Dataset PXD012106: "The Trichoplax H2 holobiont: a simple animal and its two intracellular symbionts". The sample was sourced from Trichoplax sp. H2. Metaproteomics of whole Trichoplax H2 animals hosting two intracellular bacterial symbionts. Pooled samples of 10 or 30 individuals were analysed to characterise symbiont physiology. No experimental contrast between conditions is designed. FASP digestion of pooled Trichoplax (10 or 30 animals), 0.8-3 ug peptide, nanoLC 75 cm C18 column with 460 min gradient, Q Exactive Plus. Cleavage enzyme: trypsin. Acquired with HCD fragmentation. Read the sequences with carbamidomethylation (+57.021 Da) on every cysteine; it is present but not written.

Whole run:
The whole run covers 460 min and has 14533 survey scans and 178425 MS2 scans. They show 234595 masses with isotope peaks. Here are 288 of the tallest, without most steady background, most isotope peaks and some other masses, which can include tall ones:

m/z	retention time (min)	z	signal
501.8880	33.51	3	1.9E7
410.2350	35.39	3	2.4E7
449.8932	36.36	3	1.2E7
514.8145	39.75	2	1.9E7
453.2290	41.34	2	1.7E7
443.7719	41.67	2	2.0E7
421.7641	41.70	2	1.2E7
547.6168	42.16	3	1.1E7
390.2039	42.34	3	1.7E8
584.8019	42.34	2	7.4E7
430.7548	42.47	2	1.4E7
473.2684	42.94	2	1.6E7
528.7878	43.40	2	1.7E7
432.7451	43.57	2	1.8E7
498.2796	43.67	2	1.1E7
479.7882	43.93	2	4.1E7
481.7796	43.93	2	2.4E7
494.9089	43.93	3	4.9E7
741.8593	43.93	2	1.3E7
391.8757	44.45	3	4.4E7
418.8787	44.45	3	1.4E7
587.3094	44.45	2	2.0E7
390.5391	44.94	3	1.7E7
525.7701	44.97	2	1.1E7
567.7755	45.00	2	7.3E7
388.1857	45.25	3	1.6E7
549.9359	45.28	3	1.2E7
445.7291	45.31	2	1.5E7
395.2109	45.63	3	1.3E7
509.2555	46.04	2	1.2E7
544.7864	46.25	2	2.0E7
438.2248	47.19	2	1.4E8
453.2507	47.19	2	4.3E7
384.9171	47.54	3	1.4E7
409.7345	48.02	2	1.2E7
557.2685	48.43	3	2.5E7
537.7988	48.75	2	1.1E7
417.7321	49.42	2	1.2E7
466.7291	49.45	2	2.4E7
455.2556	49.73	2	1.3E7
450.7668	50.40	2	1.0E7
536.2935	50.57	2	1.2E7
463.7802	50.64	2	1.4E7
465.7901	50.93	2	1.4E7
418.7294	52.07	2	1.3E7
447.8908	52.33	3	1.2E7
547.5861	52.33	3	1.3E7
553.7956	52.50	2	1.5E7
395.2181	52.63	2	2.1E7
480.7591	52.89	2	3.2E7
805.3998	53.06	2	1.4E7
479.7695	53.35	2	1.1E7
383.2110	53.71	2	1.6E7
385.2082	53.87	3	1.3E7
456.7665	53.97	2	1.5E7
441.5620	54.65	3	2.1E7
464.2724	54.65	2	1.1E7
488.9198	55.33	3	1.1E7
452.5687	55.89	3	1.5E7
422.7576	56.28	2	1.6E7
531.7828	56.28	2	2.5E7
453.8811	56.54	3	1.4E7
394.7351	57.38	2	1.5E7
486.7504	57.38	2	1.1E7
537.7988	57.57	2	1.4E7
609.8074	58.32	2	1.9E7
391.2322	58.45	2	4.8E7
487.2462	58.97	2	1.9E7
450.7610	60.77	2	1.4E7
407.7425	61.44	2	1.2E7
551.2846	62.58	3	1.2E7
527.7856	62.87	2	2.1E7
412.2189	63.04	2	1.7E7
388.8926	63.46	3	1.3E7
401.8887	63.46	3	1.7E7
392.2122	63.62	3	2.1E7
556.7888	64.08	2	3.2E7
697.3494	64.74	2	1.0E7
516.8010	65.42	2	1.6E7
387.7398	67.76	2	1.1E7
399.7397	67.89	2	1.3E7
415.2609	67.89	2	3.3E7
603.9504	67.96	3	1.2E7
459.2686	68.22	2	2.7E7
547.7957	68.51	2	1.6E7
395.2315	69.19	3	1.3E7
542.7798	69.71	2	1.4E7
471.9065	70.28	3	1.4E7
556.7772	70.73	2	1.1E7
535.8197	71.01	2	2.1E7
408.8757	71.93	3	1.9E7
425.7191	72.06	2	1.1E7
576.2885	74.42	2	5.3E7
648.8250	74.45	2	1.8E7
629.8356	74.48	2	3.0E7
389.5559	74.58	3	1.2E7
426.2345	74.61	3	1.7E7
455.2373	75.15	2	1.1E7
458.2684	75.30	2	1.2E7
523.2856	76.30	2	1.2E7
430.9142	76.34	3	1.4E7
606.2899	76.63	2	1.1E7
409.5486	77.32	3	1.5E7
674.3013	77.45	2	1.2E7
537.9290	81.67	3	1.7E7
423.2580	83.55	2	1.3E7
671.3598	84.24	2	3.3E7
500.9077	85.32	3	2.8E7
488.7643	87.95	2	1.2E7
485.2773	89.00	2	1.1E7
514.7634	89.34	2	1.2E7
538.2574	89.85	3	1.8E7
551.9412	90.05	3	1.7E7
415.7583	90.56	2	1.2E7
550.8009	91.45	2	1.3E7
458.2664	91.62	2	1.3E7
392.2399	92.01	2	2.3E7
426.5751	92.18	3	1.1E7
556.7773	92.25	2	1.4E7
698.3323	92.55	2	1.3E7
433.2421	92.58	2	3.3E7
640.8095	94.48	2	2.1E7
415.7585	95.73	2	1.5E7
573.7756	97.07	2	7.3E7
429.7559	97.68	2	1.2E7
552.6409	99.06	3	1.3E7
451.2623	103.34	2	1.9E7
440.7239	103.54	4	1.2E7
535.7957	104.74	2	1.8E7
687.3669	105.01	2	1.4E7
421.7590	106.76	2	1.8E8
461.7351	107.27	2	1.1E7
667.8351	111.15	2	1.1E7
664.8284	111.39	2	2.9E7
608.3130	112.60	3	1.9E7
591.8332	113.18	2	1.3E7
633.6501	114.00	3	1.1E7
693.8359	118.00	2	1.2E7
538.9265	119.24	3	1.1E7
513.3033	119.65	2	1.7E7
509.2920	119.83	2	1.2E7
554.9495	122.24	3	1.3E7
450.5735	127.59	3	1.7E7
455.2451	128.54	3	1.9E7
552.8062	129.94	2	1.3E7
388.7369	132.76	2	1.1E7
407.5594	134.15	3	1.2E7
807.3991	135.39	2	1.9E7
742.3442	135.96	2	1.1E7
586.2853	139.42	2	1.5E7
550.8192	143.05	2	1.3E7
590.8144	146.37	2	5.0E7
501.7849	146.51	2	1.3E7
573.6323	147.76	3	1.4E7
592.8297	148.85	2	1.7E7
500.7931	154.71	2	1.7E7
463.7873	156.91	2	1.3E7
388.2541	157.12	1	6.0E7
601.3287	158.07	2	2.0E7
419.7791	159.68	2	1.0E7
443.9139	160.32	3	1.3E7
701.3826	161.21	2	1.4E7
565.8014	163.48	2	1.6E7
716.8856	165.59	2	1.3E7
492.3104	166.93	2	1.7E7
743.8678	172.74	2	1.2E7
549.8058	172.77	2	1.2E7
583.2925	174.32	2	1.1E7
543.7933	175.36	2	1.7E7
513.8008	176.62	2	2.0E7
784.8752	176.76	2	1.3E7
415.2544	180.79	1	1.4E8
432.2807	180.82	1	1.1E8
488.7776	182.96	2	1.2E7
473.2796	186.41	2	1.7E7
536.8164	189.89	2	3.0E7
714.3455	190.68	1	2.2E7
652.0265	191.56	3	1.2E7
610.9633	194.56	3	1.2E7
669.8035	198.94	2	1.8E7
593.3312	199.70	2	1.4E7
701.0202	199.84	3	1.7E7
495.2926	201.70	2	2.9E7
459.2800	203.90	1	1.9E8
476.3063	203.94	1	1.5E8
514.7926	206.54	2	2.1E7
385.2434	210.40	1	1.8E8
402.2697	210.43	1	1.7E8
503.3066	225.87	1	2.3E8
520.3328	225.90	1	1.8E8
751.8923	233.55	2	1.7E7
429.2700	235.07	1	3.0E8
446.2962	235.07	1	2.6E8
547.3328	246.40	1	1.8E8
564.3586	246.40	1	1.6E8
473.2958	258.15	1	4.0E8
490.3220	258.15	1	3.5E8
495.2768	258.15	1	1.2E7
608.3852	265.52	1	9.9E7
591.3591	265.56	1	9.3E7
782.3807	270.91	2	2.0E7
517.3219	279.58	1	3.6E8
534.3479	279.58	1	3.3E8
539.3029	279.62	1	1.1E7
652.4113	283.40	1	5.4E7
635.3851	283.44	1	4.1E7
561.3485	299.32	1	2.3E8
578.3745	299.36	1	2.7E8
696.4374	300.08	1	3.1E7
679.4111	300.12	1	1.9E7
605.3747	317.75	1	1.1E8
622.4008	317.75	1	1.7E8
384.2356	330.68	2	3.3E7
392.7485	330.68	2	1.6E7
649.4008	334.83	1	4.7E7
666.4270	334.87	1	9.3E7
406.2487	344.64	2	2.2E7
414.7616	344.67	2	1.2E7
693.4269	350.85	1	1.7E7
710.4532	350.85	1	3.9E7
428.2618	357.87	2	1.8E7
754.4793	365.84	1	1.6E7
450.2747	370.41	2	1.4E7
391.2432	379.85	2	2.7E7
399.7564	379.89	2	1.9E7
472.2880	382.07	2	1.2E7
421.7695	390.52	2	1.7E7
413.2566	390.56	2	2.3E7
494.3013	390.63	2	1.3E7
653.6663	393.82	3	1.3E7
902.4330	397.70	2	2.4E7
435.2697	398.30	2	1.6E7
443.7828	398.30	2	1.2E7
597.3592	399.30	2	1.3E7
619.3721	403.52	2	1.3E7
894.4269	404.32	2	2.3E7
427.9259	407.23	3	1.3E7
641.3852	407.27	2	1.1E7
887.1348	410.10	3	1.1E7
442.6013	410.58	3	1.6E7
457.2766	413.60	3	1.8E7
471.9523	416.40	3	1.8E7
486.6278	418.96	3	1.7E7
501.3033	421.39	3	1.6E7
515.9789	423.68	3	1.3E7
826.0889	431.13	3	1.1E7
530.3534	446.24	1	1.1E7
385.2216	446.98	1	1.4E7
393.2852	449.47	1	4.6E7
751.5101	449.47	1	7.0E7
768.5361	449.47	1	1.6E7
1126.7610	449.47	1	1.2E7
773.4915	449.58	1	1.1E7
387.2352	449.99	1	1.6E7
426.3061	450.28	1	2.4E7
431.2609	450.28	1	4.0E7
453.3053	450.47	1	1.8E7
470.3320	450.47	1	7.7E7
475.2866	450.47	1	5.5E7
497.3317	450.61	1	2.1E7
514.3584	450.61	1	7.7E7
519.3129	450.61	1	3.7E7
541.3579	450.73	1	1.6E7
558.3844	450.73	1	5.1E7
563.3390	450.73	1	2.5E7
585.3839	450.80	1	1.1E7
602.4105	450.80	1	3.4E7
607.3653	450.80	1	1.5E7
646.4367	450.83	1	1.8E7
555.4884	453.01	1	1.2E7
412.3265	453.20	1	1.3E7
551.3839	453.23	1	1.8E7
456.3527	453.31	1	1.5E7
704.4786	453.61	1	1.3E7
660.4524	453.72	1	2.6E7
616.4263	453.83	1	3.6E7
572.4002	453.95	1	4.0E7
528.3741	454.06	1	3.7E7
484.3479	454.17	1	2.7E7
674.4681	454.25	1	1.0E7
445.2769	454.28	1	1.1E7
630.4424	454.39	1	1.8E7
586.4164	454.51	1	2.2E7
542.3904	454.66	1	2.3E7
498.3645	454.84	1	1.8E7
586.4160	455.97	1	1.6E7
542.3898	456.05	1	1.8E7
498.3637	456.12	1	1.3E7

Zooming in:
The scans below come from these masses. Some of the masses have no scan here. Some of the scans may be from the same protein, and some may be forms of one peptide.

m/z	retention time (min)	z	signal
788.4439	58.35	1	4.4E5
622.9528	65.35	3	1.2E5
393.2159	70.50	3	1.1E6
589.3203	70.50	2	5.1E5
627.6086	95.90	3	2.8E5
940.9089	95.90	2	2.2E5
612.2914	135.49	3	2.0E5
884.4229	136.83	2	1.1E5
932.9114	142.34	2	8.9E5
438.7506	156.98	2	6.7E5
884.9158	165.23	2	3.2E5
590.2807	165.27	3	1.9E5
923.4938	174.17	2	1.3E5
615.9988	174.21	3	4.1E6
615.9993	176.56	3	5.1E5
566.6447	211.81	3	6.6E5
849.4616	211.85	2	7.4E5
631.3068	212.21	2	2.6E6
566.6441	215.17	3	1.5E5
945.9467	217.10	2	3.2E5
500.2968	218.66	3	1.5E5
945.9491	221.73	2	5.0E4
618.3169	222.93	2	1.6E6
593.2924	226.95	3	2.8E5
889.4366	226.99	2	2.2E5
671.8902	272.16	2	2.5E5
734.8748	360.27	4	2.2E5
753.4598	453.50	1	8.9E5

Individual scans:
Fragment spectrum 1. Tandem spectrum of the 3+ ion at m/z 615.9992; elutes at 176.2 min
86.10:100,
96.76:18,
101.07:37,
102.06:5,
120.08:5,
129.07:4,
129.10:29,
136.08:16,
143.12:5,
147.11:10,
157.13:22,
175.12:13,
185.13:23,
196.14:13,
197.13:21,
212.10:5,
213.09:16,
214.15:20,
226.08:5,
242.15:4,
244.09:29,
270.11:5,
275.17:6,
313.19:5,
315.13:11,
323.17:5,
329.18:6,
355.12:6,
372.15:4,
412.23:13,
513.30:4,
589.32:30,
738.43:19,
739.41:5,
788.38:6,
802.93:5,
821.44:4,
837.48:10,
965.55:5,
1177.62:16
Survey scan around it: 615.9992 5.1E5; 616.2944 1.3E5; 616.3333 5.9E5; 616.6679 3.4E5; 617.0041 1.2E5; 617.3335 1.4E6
Fragment annotation: 147.11 is y1 | 275.17 is y3 | 412.23 is y4 | 837.48 is y8 | 965.55 is y10 | 1177.62 is y12 | 589.32 is y12²⁺ | 185.13 is b2 | 313.19 is b3 | 129.10 is y1-H2O | 157.13 is a2 | 129.07 is internal-AG | 213.09 is internal-PD | 242.15 is internal-AGI | 244.09 is internal-QD | 270.11 is internal-PDG | 315.13 is internal-AQD | 372.15 is internal-QDAG | 86.10 is imm. L/I | 101.07 is imm. Q
Ranking:
  LAQDAGIPDGAVNVIHGAK (99%)
From: methylmalonate-semialdehyde dehydrogenase (CoA acylating) (TRIADDRAFT_36962, B3RL88, Trichoplax adhaerens)

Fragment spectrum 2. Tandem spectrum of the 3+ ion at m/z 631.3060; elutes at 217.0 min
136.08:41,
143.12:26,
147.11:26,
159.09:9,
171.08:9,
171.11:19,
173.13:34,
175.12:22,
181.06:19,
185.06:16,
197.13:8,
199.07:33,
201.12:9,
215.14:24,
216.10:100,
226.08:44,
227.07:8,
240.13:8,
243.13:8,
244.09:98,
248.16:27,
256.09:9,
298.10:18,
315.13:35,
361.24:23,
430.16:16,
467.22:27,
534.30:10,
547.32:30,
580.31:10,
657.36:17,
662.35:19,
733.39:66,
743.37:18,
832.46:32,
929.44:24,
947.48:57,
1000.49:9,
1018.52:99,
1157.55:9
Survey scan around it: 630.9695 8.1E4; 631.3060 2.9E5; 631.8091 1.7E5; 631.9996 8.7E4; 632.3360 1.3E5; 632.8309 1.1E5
Fragment annotation: 175.12 is y1 | 467.22 is y3 | 580.31 is y4 | 743.37 is y5 | 929.44 is y7 | 171.11 is b2 | 240.13 is b3-H2O | 143.12 is a2 | 136.08 is imm. Y
Ranking:
  AVSFVGSDQAGEYIYER at M+1 (90%)
From: methylmalonate-semialdehyde dehydrogenase (CoA acylating) (TRIADDRAFT_36962, B3RL88, Trichoplax adhaerens)

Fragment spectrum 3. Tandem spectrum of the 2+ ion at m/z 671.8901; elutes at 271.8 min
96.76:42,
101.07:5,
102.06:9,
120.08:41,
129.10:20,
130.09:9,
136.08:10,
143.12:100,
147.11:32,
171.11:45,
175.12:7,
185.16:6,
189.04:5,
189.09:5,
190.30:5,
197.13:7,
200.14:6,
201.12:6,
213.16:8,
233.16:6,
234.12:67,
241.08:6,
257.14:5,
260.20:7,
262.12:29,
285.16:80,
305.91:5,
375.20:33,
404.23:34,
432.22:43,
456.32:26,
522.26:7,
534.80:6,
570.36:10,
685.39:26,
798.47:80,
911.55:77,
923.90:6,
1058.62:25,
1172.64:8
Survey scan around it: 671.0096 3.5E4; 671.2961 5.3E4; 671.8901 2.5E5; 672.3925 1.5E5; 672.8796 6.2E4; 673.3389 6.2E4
Fragment annotation: 147.11 is y1 | 260.20 is y2 | 456.32 is y4 | 570.36 is y5 | 685.39 is y6 | 798.47 is y7 | 911.55 is y8 | 1058.62 is y9 | 171.11 is b2 | 285.16 is b3 | 432.22 is b4 | 129.10 is y1-H2O | 130.09 is y1-NH3 | 143.12 is a2 | 404.23 is a4 | 185.16 is internal-VI-CO | 197.13 is internal-PV | 213.16 is internal-VI | 234.12 is internal-NF-CO | 262.12 is internal-NF | 375.20 is internal-NFI | 120.08 is imm. F
Ranking:
  AVNFILDNPVIK (99%)
From: methylmalonate-semialdehyde dehydrogenase (CoA acylating) (TRIADDRAFT_36962, B3RL88, Trichoplax adhaerens)

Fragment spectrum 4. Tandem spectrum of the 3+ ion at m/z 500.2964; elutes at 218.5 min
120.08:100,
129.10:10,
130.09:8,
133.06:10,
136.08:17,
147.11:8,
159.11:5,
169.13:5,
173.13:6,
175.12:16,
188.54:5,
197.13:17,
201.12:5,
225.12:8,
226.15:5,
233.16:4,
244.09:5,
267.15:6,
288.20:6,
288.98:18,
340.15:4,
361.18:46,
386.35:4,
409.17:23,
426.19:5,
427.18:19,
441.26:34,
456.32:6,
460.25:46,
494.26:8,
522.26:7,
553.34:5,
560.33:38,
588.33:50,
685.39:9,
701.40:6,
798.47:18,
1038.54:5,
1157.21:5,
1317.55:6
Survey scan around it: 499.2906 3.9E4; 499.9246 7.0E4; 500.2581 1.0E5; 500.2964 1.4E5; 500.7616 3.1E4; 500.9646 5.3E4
Relative to scan 3, this peptide measures about 156.10 Da heavier. The peaks in common include scan 3's y1, y4, y6 and y7. Shifted by that mass: scan 3's b3 to 441.26 (b4 here), b4 to 588.33 (b5 here).
Fragment annotation: 147.11 is y1 | 456.32 is y4 | 685.39 is y6 | 798.47 is y7 | 441.26 is b4 | 588.33 is b5 | 701.40 is b6 | 129.10 is y1-H2O | 130.09 is y1-NH3 | 553.34 is y5-NH3 | 560.33 is a5 | 169.13 is internal-PV-CO | 197.13 is internal-PV | 361.18 is internal-VNF | 426.19 is internal-DNPV | 120.08 is imm. F
Ranking:
  RAVNFILDNPVIK (99%)
From: methylmalonate-semialdehyde dehydrogenase (CoA acylating) (TRIADDRAFT_36962, B3RL88, Trichoplax adhaerens)

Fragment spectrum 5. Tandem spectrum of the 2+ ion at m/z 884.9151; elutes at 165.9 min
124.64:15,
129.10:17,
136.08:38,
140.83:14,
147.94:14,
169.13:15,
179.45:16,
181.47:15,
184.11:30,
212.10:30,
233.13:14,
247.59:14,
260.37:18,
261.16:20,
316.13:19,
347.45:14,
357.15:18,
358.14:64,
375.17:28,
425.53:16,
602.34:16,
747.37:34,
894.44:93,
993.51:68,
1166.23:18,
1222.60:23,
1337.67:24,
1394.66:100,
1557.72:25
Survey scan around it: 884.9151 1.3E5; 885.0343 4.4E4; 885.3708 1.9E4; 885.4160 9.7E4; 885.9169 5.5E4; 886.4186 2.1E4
Fragment annotation: 747.37 is y8 | 894.44 is y9 | 993.51 is y10 | 1222.60 is y13 | 1337.67 is y14 | 1394.66 is y15 | 1557.72 is y16 | 212.10 is b2 | 375.17 is b3 | 357.15 is b3-H2O | 358.14 is b3-NH3 | 184.11 is a2 | 136.08 is imm. Y
Ranking:
  NPYGN(deam)GTAVFTNSGAAAR (85%)
From: methylmalonate-semialdehyde dehydrogenase (CoA acylating) (TRIADDRAFT_36962, B3RL88, Trichoplax adhaerens)

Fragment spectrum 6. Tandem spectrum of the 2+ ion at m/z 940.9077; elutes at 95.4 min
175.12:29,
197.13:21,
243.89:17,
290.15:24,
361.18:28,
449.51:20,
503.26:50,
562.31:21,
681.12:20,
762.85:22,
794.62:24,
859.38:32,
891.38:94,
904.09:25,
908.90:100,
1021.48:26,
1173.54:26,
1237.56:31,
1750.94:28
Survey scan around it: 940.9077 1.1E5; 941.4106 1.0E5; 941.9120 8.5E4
Fragment annotation: 175.12 is y1 | 290.15 is y2 | 361.18 is y3 | 503.26 is y5 | 1021.48 is y10 | 1237.56 is y12 | 891.38 is y17²⁺ | 197.13 is b2 | 859.38 is y17-CH4SO²⁺
Ranking:
  VPCATDSEM(ox)NSAVAAADR (90%)
From: methylmalonate-semialdehyde dehydrogenase (CoA acylating) (TRIADDRAFT_36962, B3RL88, Trichoplax adhaerens)

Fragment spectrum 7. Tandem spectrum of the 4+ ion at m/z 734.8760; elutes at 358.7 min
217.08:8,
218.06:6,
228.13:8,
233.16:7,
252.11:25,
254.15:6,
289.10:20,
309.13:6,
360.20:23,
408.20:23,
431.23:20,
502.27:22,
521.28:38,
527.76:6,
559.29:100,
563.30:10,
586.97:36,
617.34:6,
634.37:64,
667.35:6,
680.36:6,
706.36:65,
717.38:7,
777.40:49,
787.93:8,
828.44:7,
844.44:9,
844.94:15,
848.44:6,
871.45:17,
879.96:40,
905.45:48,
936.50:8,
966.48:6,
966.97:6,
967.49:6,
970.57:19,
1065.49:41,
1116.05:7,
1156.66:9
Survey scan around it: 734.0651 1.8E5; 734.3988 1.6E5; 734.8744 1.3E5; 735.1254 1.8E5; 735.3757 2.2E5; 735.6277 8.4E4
Fragment annotation: 360.20 is y3 | 431.23 is y4 | 502.27 is y5 | 559.29 is y6 | 706.36 is y7 | 777.40 is y8 | 848.44 is y9 | 905.45 is y10 | 1065.49 is y11 | 252.11 is b2 | 309.13 is b3 | 408.20 is b4 | 521.28 is b5 | 634.37 is b6 | 680.36 is b13²⁺ | 844.44 is b16²⁺ | 563.30 is b16³⁺ | 879.96 is b17²⁺ | 586.97 is b17³⁺ | 936.50 is b18²⁺ | 1116.05 is b22²⁺ | 617.34 is b6-NH3 | 828.44 is b8-H2O | 871.45 is b17-NH3²⁺ | 218.06 is internal-CG | 228.13 is internal-LN | 289.10 is internal-CGA
Ranking:
  NHGVILPDANKEATLNALCGAAFGAAGQR (99%)
From: methylmalonate-semialdehyde dehydrogenase (CoA acylating) (TRIADDRAFT_36962, B3RL88, Trichoplax adhaerens)

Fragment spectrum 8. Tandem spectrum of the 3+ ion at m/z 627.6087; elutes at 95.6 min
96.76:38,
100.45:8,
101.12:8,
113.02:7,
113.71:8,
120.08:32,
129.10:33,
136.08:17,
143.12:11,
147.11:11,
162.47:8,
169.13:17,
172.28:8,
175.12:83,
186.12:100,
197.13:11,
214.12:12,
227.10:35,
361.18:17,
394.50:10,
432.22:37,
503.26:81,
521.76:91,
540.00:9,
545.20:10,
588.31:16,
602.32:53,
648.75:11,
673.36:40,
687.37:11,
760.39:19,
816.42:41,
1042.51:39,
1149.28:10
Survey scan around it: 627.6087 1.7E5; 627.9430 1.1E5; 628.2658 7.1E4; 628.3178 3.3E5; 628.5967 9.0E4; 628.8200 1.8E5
Same neutral mass as scan 6, in a different charge state and at about the same time. Shared peaks include that scan's b2, y1, y3 and y5.
Fragment annotation: 175.12 is y1 | 361.18 is y3 | 432.22 is y4 | 503.26 is y5 | 602.32 is y6 | 673.36 is y7 | 760.39 is y8 | 197.13 is b2 | 169.13 is a2 | 214.12 is internal-AAA | 545.20 is internal-PCATD
Ranking:
  VPCATDSEM(ox)NSAVAAADR (90%)
From: methylmalonate-semialdehyde dehydrogenase (CoA acylating) (TRIADDRAFT_36962, B3RL88, Trichoplax adhaerens)

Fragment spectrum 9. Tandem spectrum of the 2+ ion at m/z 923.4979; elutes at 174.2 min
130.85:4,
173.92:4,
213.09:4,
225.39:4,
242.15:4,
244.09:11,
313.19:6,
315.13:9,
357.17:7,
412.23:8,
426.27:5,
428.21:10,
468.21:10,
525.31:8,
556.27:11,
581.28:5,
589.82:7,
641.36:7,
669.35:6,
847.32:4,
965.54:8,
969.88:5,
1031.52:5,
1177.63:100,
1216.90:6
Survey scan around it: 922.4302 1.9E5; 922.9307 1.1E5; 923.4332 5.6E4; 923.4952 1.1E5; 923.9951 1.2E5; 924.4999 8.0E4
The same neutral mass as scan 1, at another charge, but 2 min earlier. Recurring here: scan 1's b3, y4, y10 and y12.
Fragment annotation: 412.23 is y4 | 525.31 is y5 | 965.54 is y10 | 1177.63 is y12 | 313.19 is b3 | 428.21 is b4 | 556.27 is b6 | 669.35 is b7 | 213.09 is internal-PD | 242.15 is internal-AGI | 244.09 is internal-QD | 315.13 is internal-AQD | 357.17 is internal-DAGI | 426.27 is internal-VNVI
Ranking:
  LAQDAGIPDGAVNVIHGAK (90%)
From: methylmalonate-semialdehyde dehydrogenase (CoA acylating) (TRIADDRAFT_36962, B3RL88, Trichoplax adhaerens)

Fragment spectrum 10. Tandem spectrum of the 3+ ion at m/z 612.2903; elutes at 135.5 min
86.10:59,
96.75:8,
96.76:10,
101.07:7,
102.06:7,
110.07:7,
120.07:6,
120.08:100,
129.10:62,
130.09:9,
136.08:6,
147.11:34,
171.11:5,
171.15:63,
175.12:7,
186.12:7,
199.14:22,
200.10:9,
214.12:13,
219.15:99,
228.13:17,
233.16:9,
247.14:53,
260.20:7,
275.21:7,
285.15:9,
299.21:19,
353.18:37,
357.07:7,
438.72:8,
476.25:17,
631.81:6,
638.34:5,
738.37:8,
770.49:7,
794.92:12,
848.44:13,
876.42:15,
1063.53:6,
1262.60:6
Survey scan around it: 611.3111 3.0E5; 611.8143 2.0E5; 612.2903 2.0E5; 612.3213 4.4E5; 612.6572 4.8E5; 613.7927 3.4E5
Fragment annotation: 147.11 is y1 | 476.25 is y4 | 876.42 is y8 | 438.72 is y8²⁺ | 129.10 is y1-H2O | 130.09 is y1-NH3 | 102.06 is a1
Ranking:
  EEDATDKVAPTAMPTMK (60%)
From: methylmalonate-semialdehyde dehydrogenase (CoA acylating) (TRIADDRAFT_36962, B3RL88, Trichoplax adhaerens), if the peptide is right

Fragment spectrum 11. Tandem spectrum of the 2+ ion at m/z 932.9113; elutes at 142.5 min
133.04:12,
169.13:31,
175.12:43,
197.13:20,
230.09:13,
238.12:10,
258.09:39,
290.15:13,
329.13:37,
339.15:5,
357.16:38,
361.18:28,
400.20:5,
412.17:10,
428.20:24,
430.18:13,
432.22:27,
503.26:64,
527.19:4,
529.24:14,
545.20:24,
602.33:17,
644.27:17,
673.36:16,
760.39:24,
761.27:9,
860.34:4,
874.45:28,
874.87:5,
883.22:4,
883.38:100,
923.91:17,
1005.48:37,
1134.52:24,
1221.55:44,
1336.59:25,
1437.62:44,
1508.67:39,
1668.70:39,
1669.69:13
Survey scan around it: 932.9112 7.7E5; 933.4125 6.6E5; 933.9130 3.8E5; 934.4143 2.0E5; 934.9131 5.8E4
Relative to scan 6, the neutral mass is about 15.99 Da lighter. The peaks in common include scan 6's b2, y1, y2, y3 and y5. Moved by the same mass, divided by the ion's charge: that scan's y10 to 1005.48, y12 to 1221.55, y17²⁺ to 883.38.
Fragment annotation: 175.12 is y1 | 290.15 is y2 | 361.18 is y3 | 432.22 is y4 | 503.26 is y5 | 602.33 is y6 | 673.36 is y7 | 760.39 is y8 | 1005.48 is y10 | 1134.52 is y11 | 1221.55 is y12 | 1336.59 is y13 | 1437.62 is y14 | 1508.67 is y15 | 1668.70 is y16 | 883.38 is y17²⁺ | 197.13 is b2 | 357.16 is b3 | 428.20 is b4 | 529.24 is b5 | 644.27 is b6 | 860.34 is b8 | 874.87 is y17-NH3²⁺ | 339.15 is b3-H2O | 169.13 is a2 | 400.20 is a4 | 923.91 is p-H2O²⁺ | 230.09 is internal-PC-CO | 258.09 is internal-PC | 329.13 is internal-PCA | 430.18 is internal-PCAT | 545.20 is internal-PCATD | 133.04 is imm. C(cam)
Ranking:
  VPCATDSEMNSAVAAADR (99%)
From: methylmalonate-semialdehyde dehydrogenase (CoA acylating) (TRIADDRAFT_36962, B3RL88, Trichoplax adhaerens)

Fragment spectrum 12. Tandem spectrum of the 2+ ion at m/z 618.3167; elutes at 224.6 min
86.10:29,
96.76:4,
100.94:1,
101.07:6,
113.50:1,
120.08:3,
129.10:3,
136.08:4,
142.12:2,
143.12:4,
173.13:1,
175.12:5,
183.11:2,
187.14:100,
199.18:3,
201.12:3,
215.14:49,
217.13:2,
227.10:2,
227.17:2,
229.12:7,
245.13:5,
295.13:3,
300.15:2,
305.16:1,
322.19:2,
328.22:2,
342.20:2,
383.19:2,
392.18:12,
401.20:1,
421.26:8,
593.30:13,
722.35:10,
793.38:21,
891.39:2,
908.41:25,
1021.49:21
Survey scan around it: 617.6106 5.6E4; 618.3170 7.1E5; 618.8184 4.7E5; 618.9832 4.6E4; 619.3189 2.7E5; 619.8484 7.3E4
Fragment annotation: 175.12 is y1 | 322.19 is y2 | 421.26 is y3 | 593.30 is y5 | 722.35 is y6 | 793.38 is y7 | 908.41 is y8 | 1021.49 is y9 | 215.14 is b2 | 328.22 is b3 | 305.16 is y2-NH3 | 891.39 is y8-NH3 | 187.14 is a2 | 199.18 is internal-LL-CO | 201.12 is internal-LD-CO | 227.17 is internal-LL | 229.12 is internal-LD | 300.15 is internal-LDA | 342.20 is internal-LLD | 86.10 is imm. L/I | 120.08 is imm. F
Ranking:
  TLLDAEGDVFR (99%)
From: methylmalonate-semialdehyde dehydrogenase (CoA acylating) (TRIADDRAFT_36962, B3RL88, Trichoplax adhaerens)

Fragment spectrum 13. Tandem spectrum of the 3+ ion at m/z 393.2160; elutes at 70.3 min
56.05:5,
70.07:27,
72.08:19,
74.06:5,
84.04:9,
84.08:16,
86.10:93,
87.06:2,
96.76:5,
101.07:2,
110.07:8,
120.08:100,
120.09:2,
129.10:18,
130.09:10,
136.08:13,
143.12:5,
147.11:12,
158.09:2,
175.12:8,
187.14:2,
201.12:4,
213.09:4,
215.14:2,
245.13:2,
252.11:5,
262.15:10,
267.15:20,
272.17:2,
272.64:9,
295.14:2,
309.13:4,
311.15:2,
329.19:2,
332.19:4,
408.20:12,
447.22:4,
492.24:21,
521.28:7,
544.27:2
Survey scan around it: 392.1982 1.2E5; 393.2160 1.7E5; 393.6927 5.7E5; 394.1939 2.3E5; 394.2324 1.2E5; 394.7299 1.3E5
Against scan 7, this peptide measures about 1758.85 Da lighter. Shared peaks include that scan's b2, b3, b4 and b5.
Fragment annotation: 147.11 is y1 | 74.06 is y1²⁺ | 332.19 is y3 | 447.22 is y4 | 544.27 is y5 | 272.64 is y5²⁺ | 252.11 is b2 | 309.13 is b3 | 408.20 is b4 | 521.28 is b5 | 129.10 is y1-H2O | 130.09 is y1-NH3 | 87.06 is a1 | 213.09 is internal-PD | 70.07 is imm. P | 72.08 is imm. V | 84.08 is imm. K-NH3 | 86.10 is imm. L/I | 110.07 is imm. H
Ranking:
  NHGVILPDANK (99%)
From: methylmalonate-semialdehyde dehydrogenase (CoA acylating) (TRIADDRAFT_36962, B3RL88, Trichoplax adhaerens)

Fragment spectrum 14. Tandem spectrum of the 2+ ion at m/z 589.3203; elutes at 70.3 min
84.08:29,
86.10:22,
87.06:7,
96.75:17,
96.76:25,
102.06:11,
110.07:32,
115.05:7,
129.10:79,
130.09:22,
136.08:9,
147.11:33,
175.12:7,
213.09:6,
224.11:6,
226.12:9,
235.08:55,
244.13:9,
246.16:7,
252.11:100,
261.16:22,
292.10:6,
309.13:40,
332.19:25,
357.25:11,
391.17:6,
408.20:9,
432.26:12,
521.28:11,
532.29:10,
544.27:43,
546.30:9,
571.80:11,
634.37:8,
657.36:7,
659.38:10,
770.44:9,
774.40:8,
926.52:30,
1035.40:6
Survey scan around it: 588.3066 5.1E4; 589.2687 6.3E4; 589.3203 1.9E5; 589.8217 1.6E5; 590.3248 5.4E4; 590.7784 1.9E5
Same neutral mass as scan 13, at another charge and at about the same time. Shared peaks include that scan's b2, b3, b4, b5, y1, y3 and y5.
Fragment annotation: 147.11 is y1 | 261.16 is y2 | 332.19 is y3 | 544.27 is y5 | 657.36 is y6 | 770.44 is y7 | 926.52 is y9 | 532.29 is y10²⁺ | 252.11 is b2 | 309.13 is b3 | 408.20 is b4 | 521.28 is b5 | 634.37 is b6 | 129.10 is y1-H2O | 130.09 is y1-NH3 | 244.13 is y2-NH3 | 235.08 is b2-NH3 | 292.10 is b3-NH3 | 391.17 is b4-NH3 | 87.06 is a1 | 224.11 is a2 | 213.09 is internal-PD | 84.08 is imm. K-NH3 | 86.10 is imm. L/I | 110.07 is imm. H
Ranking:
  NHGVILPDANK (99%)
From: methylmalonate-semialdehyde dehydrogenase (CoA acylating) (TRIADDRAFT_36962, B3RL88, Trichoplax adhaerens)

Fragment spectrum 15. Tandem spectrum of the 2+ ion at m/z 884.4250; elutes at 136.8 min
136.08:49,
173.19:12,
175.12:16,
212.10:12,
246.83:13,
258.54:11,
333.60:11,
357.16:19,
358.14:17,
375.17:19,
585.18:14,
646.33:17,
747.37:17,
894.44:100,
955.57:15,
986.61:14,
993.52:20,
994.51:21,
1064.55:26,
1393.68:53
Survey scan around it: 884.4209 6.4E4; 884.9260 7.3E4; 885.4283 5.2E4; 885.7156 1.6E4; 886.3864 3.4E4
Against scan 5, this peptide measures about 0.98 Da lighter. Shared peaks include scan 5's b2, b3, y8 and y9. Shifted by that mass: that scan's y15 to 1393.68.
Fragment annotation: 175.12 is y1 | 646.33 is y7 | 747.37 is y8 | 894.44 is y9 | 1064.55 is y11 | 1393.68 is y15 | 212.10 is b2 | 375.17 is b3 | 357.16 is b3-H2O | 358.14 is b3-NH3 | 136.08 is imm. Y
Ranking:
  NPYGNGTAVFTNSGAAAR (90%)
From: methylmalonate-semialdehyde dehydrogenase (CoA acylating) (TRIADDRAFT_36962, B3RL88, Trichoplax adhaerens)

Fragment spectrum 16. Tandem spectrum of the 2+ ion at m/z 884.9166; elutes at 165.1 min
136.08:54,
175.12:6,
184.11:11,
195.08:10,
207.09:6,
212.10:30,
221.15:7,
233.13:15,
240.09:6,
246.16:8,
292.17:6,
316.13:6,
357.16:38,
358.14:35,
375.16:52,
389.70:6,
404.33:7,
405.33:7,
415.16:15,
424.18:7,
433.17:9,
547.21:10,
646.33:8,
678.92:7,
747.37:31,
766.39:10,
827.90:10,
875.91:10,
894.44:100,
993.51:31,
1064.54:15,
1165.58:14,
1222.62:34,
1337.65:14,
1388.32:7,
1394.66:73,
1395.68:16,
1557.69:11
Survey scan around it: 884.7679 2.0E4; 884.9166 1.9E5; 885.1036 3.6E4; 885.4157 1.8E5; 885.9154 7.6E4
Same precursor as scan 5. The peaks in common include scan 5's b2, b3, y8, y9, y10, y13, y14 and y15.
Fragment annotation: 175.12 is y1 | 246.16 is y2 | 646.33 is y7 | 747.37 is y8 | 894.44 is y9 | 993.51 is y10 | 1064.54 is y11 | 1165.58 is y12 | 1222.62 is y13 | 1337.65 is y14 | 1394.66 is y15 | 827.90 is y17²⁺ | 212.10 is b2 | 375.16 is b3 | 547.21 is b5 | 195.08 is b2-NH3 | 357.16 is b3-H2O | 358.14 is b3-NH3 | 415.16 is b4-NH3 | 184.11 is a2 | 875.91 is p-H2O²⁺ | 433.17 is internal-PYGN(deam) | 136.08 is imm. Y
Ranking:
  NPYGN(deam)GTAVFTNSGAAAR (98%)
From: methylmalonate-semialdehyde dehydrogenase (CoA acylating) (TRIADDRAFT_36962, B3RL88, Trichoplax adhaerens)

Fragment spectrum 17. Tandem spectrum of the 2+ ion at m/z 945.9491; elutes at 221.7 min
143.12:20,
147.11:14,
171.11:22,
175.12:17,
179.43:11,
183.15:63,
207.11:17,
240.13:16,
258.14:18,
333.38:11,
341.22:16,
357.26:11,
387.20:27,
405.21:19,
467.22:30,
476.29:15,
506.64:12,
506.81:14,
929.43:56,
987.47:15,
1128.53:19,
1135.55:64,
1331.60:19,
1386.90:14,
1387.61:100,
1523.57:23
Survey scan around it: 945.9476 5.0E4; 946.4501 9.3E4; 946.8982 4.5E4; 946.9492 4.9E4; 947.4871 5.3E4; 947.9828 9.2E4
Fragment annotation: 175.12 is y1 | 467.22 is y3 | 929.43 is y7 | 1128.53 is y9 | 1387.61 is y12 | 171.11 is b2 | 258.14 is b3 | 405.21 is b4 | 240.13 is b3-H2O | 387.20 is b4-H2O | 143.12 is a2
Ranking:
  AVSFVGSDQAGEYIYER (99%)
From: methylmalonate-semialdehyde dehydrogenase (CoA acylating) (TRIADDRAFT_36962, B3RL88, Trichoplax adhaerens)

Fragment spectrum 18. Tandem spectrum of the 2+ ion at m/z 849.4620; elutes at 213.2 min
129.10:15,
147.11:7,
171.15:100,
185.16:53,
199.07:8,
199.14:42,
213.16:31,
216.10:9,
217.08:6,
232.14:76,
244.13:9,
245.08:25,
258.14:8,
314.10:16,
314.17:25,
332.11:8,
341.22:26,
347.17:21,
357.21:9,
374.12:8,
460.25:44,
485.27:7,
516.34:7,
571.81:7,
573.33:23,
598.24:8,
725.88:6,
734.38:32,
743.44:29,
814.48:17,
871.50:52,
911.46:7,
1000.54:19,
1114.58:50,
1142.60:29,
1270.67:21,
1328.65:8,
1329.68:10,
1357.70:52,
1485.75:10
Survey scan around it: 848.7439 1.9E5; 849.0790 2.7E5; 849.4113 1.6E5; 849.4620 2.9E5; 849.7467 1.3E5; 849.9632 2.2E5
Fragment annotation: 232.14 is y2 | 347.17 is y3 | 460.25 is y4 | 573.33 is y5 | 743.44 is y7 | 814.48 is y8 | 871.50 is y9 | 1000.54 is y10 | 1114.58 is y11 | 1270.67 is y13 | 1357.70 is y14 | 1485.75 is y15 | 213.16 is b2 | 341.22 is b3 | 485.27 is b5 | 734.38 is y15-H2O²⁺ | 185.16 is a2 | 216.10 is internal-QS | 244.13 is internal-SGV
Ranking:
  LVQSGVNEGAGLILDGR (99%)
From: methylmalonate-semialdehyde dehydrogenase (CoA acylating) (TRIADDRAFT_36962, B3RL88, Trichoplax adhaerens)

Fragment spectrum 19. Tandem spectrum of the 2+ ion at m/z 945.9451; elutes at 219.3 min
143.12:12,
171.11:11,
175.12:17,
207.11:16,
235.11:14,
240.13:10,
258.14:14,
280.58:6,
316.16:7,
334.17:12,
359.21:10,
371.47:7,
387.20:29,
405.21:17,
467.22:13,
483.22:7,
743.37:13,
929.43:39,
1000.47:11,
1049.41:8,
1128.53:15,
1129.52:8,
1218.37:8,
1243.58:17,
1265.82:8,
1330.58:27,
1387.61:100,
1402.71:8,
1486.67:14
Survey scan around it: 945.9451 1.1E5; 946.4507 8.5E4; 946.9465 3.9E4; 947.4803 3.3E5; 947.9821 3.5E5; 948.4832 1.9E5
Same precursor as scan 17, but 2 min earlier. The peaks in common include that scan's b2, b3, b4, y1, y3, y7, y9 and y12.
Fragment annotation: 175.12 is y1 | 467.22 is y3 | 743.37 is y5 | 929.43 is y7 | 1000.47 is y8 | 1128.53 is y9 | 1330.58 is y11 | 1387.61 is y12 | 1486.67 is y13 | 171.11 is b2 | 258.14 is b3 | 405.21 is b4 | 240.13 is b3-H2O | 387.20 is b4-H2O | 143.12 is a2 | 207.11 is internal-SF-CO | 235.11 is internal-SF | 316.16 is internal-VSF-H2O | 334.17 is internal-VSF
Ranking:
  AVSFVGSDQAGEYIYER (99%)
From: methylmalonate-semialdehyde dehydrogenase (CoA acylating) (TRIADDRAFT_36962, B3RL88, Trichoplax adhaerens)

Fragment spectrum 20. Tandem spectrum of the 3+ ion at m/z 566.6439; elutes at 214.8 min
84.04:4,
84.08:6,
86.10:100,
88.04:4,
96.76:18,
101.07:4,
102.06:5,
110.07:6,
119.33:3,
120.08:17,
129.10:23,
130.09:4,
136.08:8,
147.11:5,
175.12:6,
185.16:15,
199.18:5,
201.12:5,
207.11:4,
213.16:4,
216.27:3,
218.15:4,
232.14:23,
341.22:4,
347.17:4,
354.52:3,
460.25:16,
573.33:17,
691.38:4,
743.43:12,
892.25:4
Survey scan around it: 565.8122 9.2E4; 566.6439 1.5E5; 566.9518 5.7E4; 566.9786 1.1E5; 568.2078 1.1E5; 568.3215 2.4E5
Same neutral mass as scan 18, at another charge, but 2 min later. Shared peaks include that scan's b2, b3, y2, y3, y4, y5 and y7.
Fragment annotation: 175.12 is y1 | 232.14 is y2 | 347.17 is y3 | 460.25 is y4 | 573.33 is y5 | 743.43 is y7 | 213.16 is b2 | 341.22 is b3 | 185.16 is a2 | 84.04 is imm. E-H2O | 86.10 is imm. L/I | 88.04 is imm. D | 101.07 is imm. Q | 102.06 is imm. E
Ranking:
  LVQSGVNEGAGLILDGR (99%)
From: methylmalonate-semialdehyde dehydrogenase (CoA acylating) (TRIADDRAFT_36962, B3RL88, Trichoplax adhaerens)

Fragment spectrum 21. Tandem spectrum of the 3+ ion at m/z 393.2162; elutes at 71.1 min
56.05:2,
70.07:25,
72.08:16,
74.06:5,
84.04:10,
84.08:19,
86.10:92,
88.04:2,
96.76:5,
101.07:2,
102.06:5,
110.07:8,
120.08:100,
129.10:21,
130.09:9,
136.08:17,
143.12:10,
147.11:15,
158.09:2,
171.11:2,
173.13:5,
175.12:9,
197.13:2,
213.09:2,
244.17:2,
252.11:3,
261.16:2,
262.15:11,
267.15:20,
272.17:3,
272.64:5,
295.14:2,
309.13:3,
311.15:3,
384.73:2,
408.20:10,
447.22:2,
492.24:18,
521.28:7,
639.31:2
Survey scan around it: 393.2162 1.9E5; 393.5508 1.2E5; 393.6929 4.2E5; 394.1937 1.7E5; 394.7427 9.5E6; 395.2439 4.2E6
Same precursor as scan 13. The peaks in common include scan 13's b2, b3, b4, b5, y1, y1²⁺, y4 and y5²⁺.
Fragment annotation: 147.11 is y1 | 74.06 is y1²⁺ | 261.16 is y2 | 447.22 is y4 | 272.64 is y5²⁺ | 252.11 is b2 | 309.13 is b3 | 408.20 is b4 | 521.28 is b5 | 129.10 is y1-H2O | 130.09 is y1-NH3 | 213.09 is internal-PD | 70.07 is imm. P | 72.08 is imm. V | 84.08 is imm. K-NH3 | 86.10 is imm. L/I | 88.04 is imm. D | 110.07 is imm. H
Ranking:
  NHGVILPDANK (99%)
From: methylmalonate-semialdehyde dehydrogenase (CoA acylating) (TRIADDRAFT_36962, B3RL88, Trichoplax adhaerens)

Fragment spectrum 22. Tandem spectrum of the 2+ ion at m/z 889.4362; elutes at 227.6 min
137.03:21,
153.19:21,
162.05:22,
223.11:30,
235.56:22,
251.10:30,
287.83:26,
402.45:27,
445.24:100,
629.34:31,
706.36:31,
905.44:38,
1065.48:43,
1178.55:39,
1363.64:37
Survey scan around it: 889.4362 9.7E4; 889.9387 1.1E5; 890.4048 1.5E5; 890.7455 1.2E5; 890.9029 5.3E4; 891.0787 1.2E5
Compared with scan 7, the neutral mass is about 1158.62 Da lighter. The peaks in common include scan 7's y7, y10 and y11.
Fragment annotation: 706.36 is y7 | 905.44 is y10 | 1065.48 is y11 | 1178.55 is y12 | 1363.64 is y14
Ranking:
  EATLNALCGAAFGAAGQR (90%)
From: methylmalonate-semialdehyde dehydrogenase (CoA acylating) (TRIADDRAFT_36962, B3RL88, Trichoplax adhaerens)

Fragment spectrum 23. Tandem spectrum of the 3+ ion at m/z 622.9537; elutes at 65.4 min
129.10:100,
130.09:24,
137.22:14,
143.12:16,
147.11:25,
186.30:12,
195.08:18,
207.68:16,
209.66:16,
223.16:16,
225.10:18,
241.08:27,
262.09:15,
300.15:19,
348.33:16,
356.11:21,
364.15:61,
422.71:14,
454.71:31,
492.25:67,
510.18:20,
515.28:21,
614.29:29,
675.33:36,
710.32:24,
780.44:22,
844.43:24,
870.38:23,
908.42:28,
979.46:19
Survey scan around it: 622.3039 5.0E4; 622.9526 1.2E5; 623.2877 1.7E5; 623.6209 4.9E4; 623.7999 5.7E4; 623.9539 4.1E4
Fragment annotation: 147.11 is y1 | 492.25 is y4 | 710.32 is y6 | 908.42 is y8 | 454.71 is y8²⁺ | 979.46 is y9 | 129.10 is y1-H2O | 130.09 is y1-NH3 | 241.08 is b2-H2O | 356.11 is b3-H2O | 870.38 is b8-H2O
Ranking:
  EEDATDKVAPTAM(ox)PTM(ox)K (90%)
From: methylmalonate-semialdehyde dehydrogenase (CoA acylating) (TRIADDRAFT_36962, B3RL88, Trichoplax adhaerens)

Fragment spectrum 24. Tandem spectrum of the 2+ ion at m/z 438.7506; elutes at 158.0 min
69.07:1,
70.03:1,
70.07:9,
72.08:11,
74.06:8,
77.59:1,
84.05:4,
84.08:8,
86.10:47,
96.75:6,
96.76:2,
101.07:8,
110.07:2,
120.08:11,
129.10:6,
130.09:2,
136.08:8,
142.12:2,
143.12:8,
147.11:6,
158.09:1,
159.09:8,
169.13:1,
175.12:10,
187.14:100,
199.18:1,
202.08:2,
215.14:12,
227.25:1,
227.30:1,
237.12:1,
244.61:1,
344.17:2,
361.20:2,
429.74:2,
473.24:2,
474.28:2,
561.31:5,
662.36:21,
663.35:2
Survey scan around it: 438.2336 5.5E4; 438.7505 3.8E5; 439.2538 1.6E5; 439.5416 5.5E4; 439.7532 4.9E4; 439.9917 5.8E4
Fragment annotation: 175.12 is y1 | 361.20 is y2 | 474.28 is y3 | 561.31 is y4 | 662.36 is y5 | 215.14 is b2 | 158.09 is y1-NH3 | 344.17 is y2-NH3 | 74.06 is a1 | 187.14 is a2 | 429.74 is p-H2O²⁺ | 86.10 is imm. L/I | 159.09 is imm. W
Ranking:
  TITSLWR (99%)
From: methylmalonate-semialdehyde dehydrogenase (CoA acylating) (TRIADDRAFT_36962, B3RL88, Trichoplax adhaerens)

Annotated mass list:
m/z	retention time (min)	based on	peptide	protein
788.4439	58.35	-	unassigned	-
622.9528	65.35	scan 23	EEDATDKVAPTAM(ox)PTM(ox)K	methylmalonate-semialdehyde dehydrogenase (CoA acylating) (B3RL88)
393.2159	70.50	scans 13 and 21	NHGVILPDANK	methylmalonate-semialdehyde dehydrogenase (CoA acylating) (B3RL88)
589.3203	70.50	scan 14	NHGVILPDANK	methylmalonate-semialdehyde dehydrogenase (CoA acylating) (B3RL88)
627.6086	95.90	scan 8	VPCATDSEM(ox)NSAVAAADR	methylmalonate-semialdehyde dehydrogenase (CoA acylating) (B3RL88)
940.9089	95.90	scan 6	VPCATDSEM(ox)NSAVAAADR	methylmalonate-semialdehyde dehydrogenase (CoA acylating) (B3RL88)
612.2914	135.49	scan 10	EEDATDKVAPTAMPTMK (uncertain)	methylmalonate-semialdehyde dehydrogenase (CoA acylating) (B3RL88), if the peptide is right
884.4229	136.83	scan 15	NPYGNGTAVFTNSGAAAR	methylmalonate-semialdehyde dehydrogenase (CoA acylating) (B3RL88)
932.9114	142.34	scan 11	VPCATDSEMNSAVAAADR	methylmalonate-semialdehyde dehydrogenase (CoA acylating) (B3RL88)
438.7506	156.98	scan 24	TITSLWR	methylmalonate-semialdehyde dehydrogenase (CoA acylating) (B3RL88)
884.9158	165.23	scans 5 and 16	NPYGN(deam)GTAVFTNSGAAAR	methylmalonate-semialdehyde dehydrogenase (CoA acylating) (B3RL88)
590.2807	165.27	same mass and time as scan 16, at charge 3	NPYGN(deam)GTAVFTNSGAAAR	methylmalonate-semialdehyde dehydrogenase (CoA acylating) (B3RL88)
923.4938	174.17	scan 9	LAQDAGIPDGAVNVIHGAK	methylmalonate-semialdehyde dehydrogenase (CoA acylating) (B3RL88)
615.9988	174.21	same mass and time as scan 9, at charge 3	LAQDAGIPDGAVNVIHGAK	methylmalonate-semialdehyde dehydrogenase (CoA acylating) (B3RL88)
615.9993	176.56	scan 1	LAQDAGIPDGAVNVIHGAK	methylmalonate-semialdehyde dehydrogenase (CoA acylating) (B3RL88)
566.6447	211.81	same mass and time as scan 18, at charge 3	LVQSGVNEGAGLILDGR	methylmalonate-semialdehyde dehydrogenase (CoA acylating) (B3RL88)
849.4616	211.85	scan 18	LVQSGVNEGAGLILDGR	methylmalonate-semialdehyde dehydrogenase (CoA acylating) (B3RL88)
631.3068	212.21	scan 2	AVSFVGSDQAGEYIYER at M+1	methylmalonate-semialdehyde dehydrogenase (CoA acylating) (B3RL88)
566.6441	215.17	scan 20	LVQSGVNEGAGLILDGR	methylmalonate-semialdehyde dehydrogenase (CoA acylating) (B3RL88)
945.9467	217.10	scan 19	AVSFVGSDQAGEYIYER	methylmalonate-semialdehyde dehydrogenase (CoA acylating) (B3RL88)
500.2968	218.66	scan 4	RAVNFILDNPVIK	methylmalonate-semialdehyde dehydrogenase (CoA acylating) (B3RL88)
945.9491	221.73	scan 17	AVSFVGSDQAGEYIYER	methylmalonate-semialdehyde dehydrogenase (CoA acylating) (B3RL88)
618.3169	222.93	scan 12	TLLDAEGDVFR	methylmalonate-semialdehyde dehydrogenase (CoA acylating) (B3RL88)
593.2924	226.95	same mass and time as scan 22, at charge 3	EATLNALCGAAFGAAGQR	methylmalonate-semialdehyde dehydrogenase (CoA acylating) (B3RL88)
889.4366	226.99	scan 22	EATLNALCGAAFGAAGQR	methylmalonate-semialdehyde dehydrogenase (CoA acylating) (B3RL88)
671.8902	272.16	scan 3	AVNFILDNPVIK	methylmalonate-semialdehyde dehydrogenase (CoA acylating) (B3RL88)
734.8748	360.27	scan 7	NHGVILPDANKEATLNALCGAAFGAAGQR	methylmalonate-semialdehyde dehydrogenase (CoA acylating) (B3RL88)
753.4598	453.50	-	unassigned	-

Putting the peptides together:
- Scans 1, 2, 3, 4, 5, 6, 7, 8, 9, 11, 12, 13, 14, 15, 16, 17, 18, 19, 20, 21, 22, 23 and 24: 13 peptides of methylmalonate-semialdehyde dehydrogenase (CoA acylating) (TRIADDRAFT_36962, B3RL88, Trichoplax adhaerens). These scans cover residues 44-61, 103-113, 197-245, 261-289, 343-359, 414-431 and 484-507 of its 507 residues. Scan 10 may belong here too.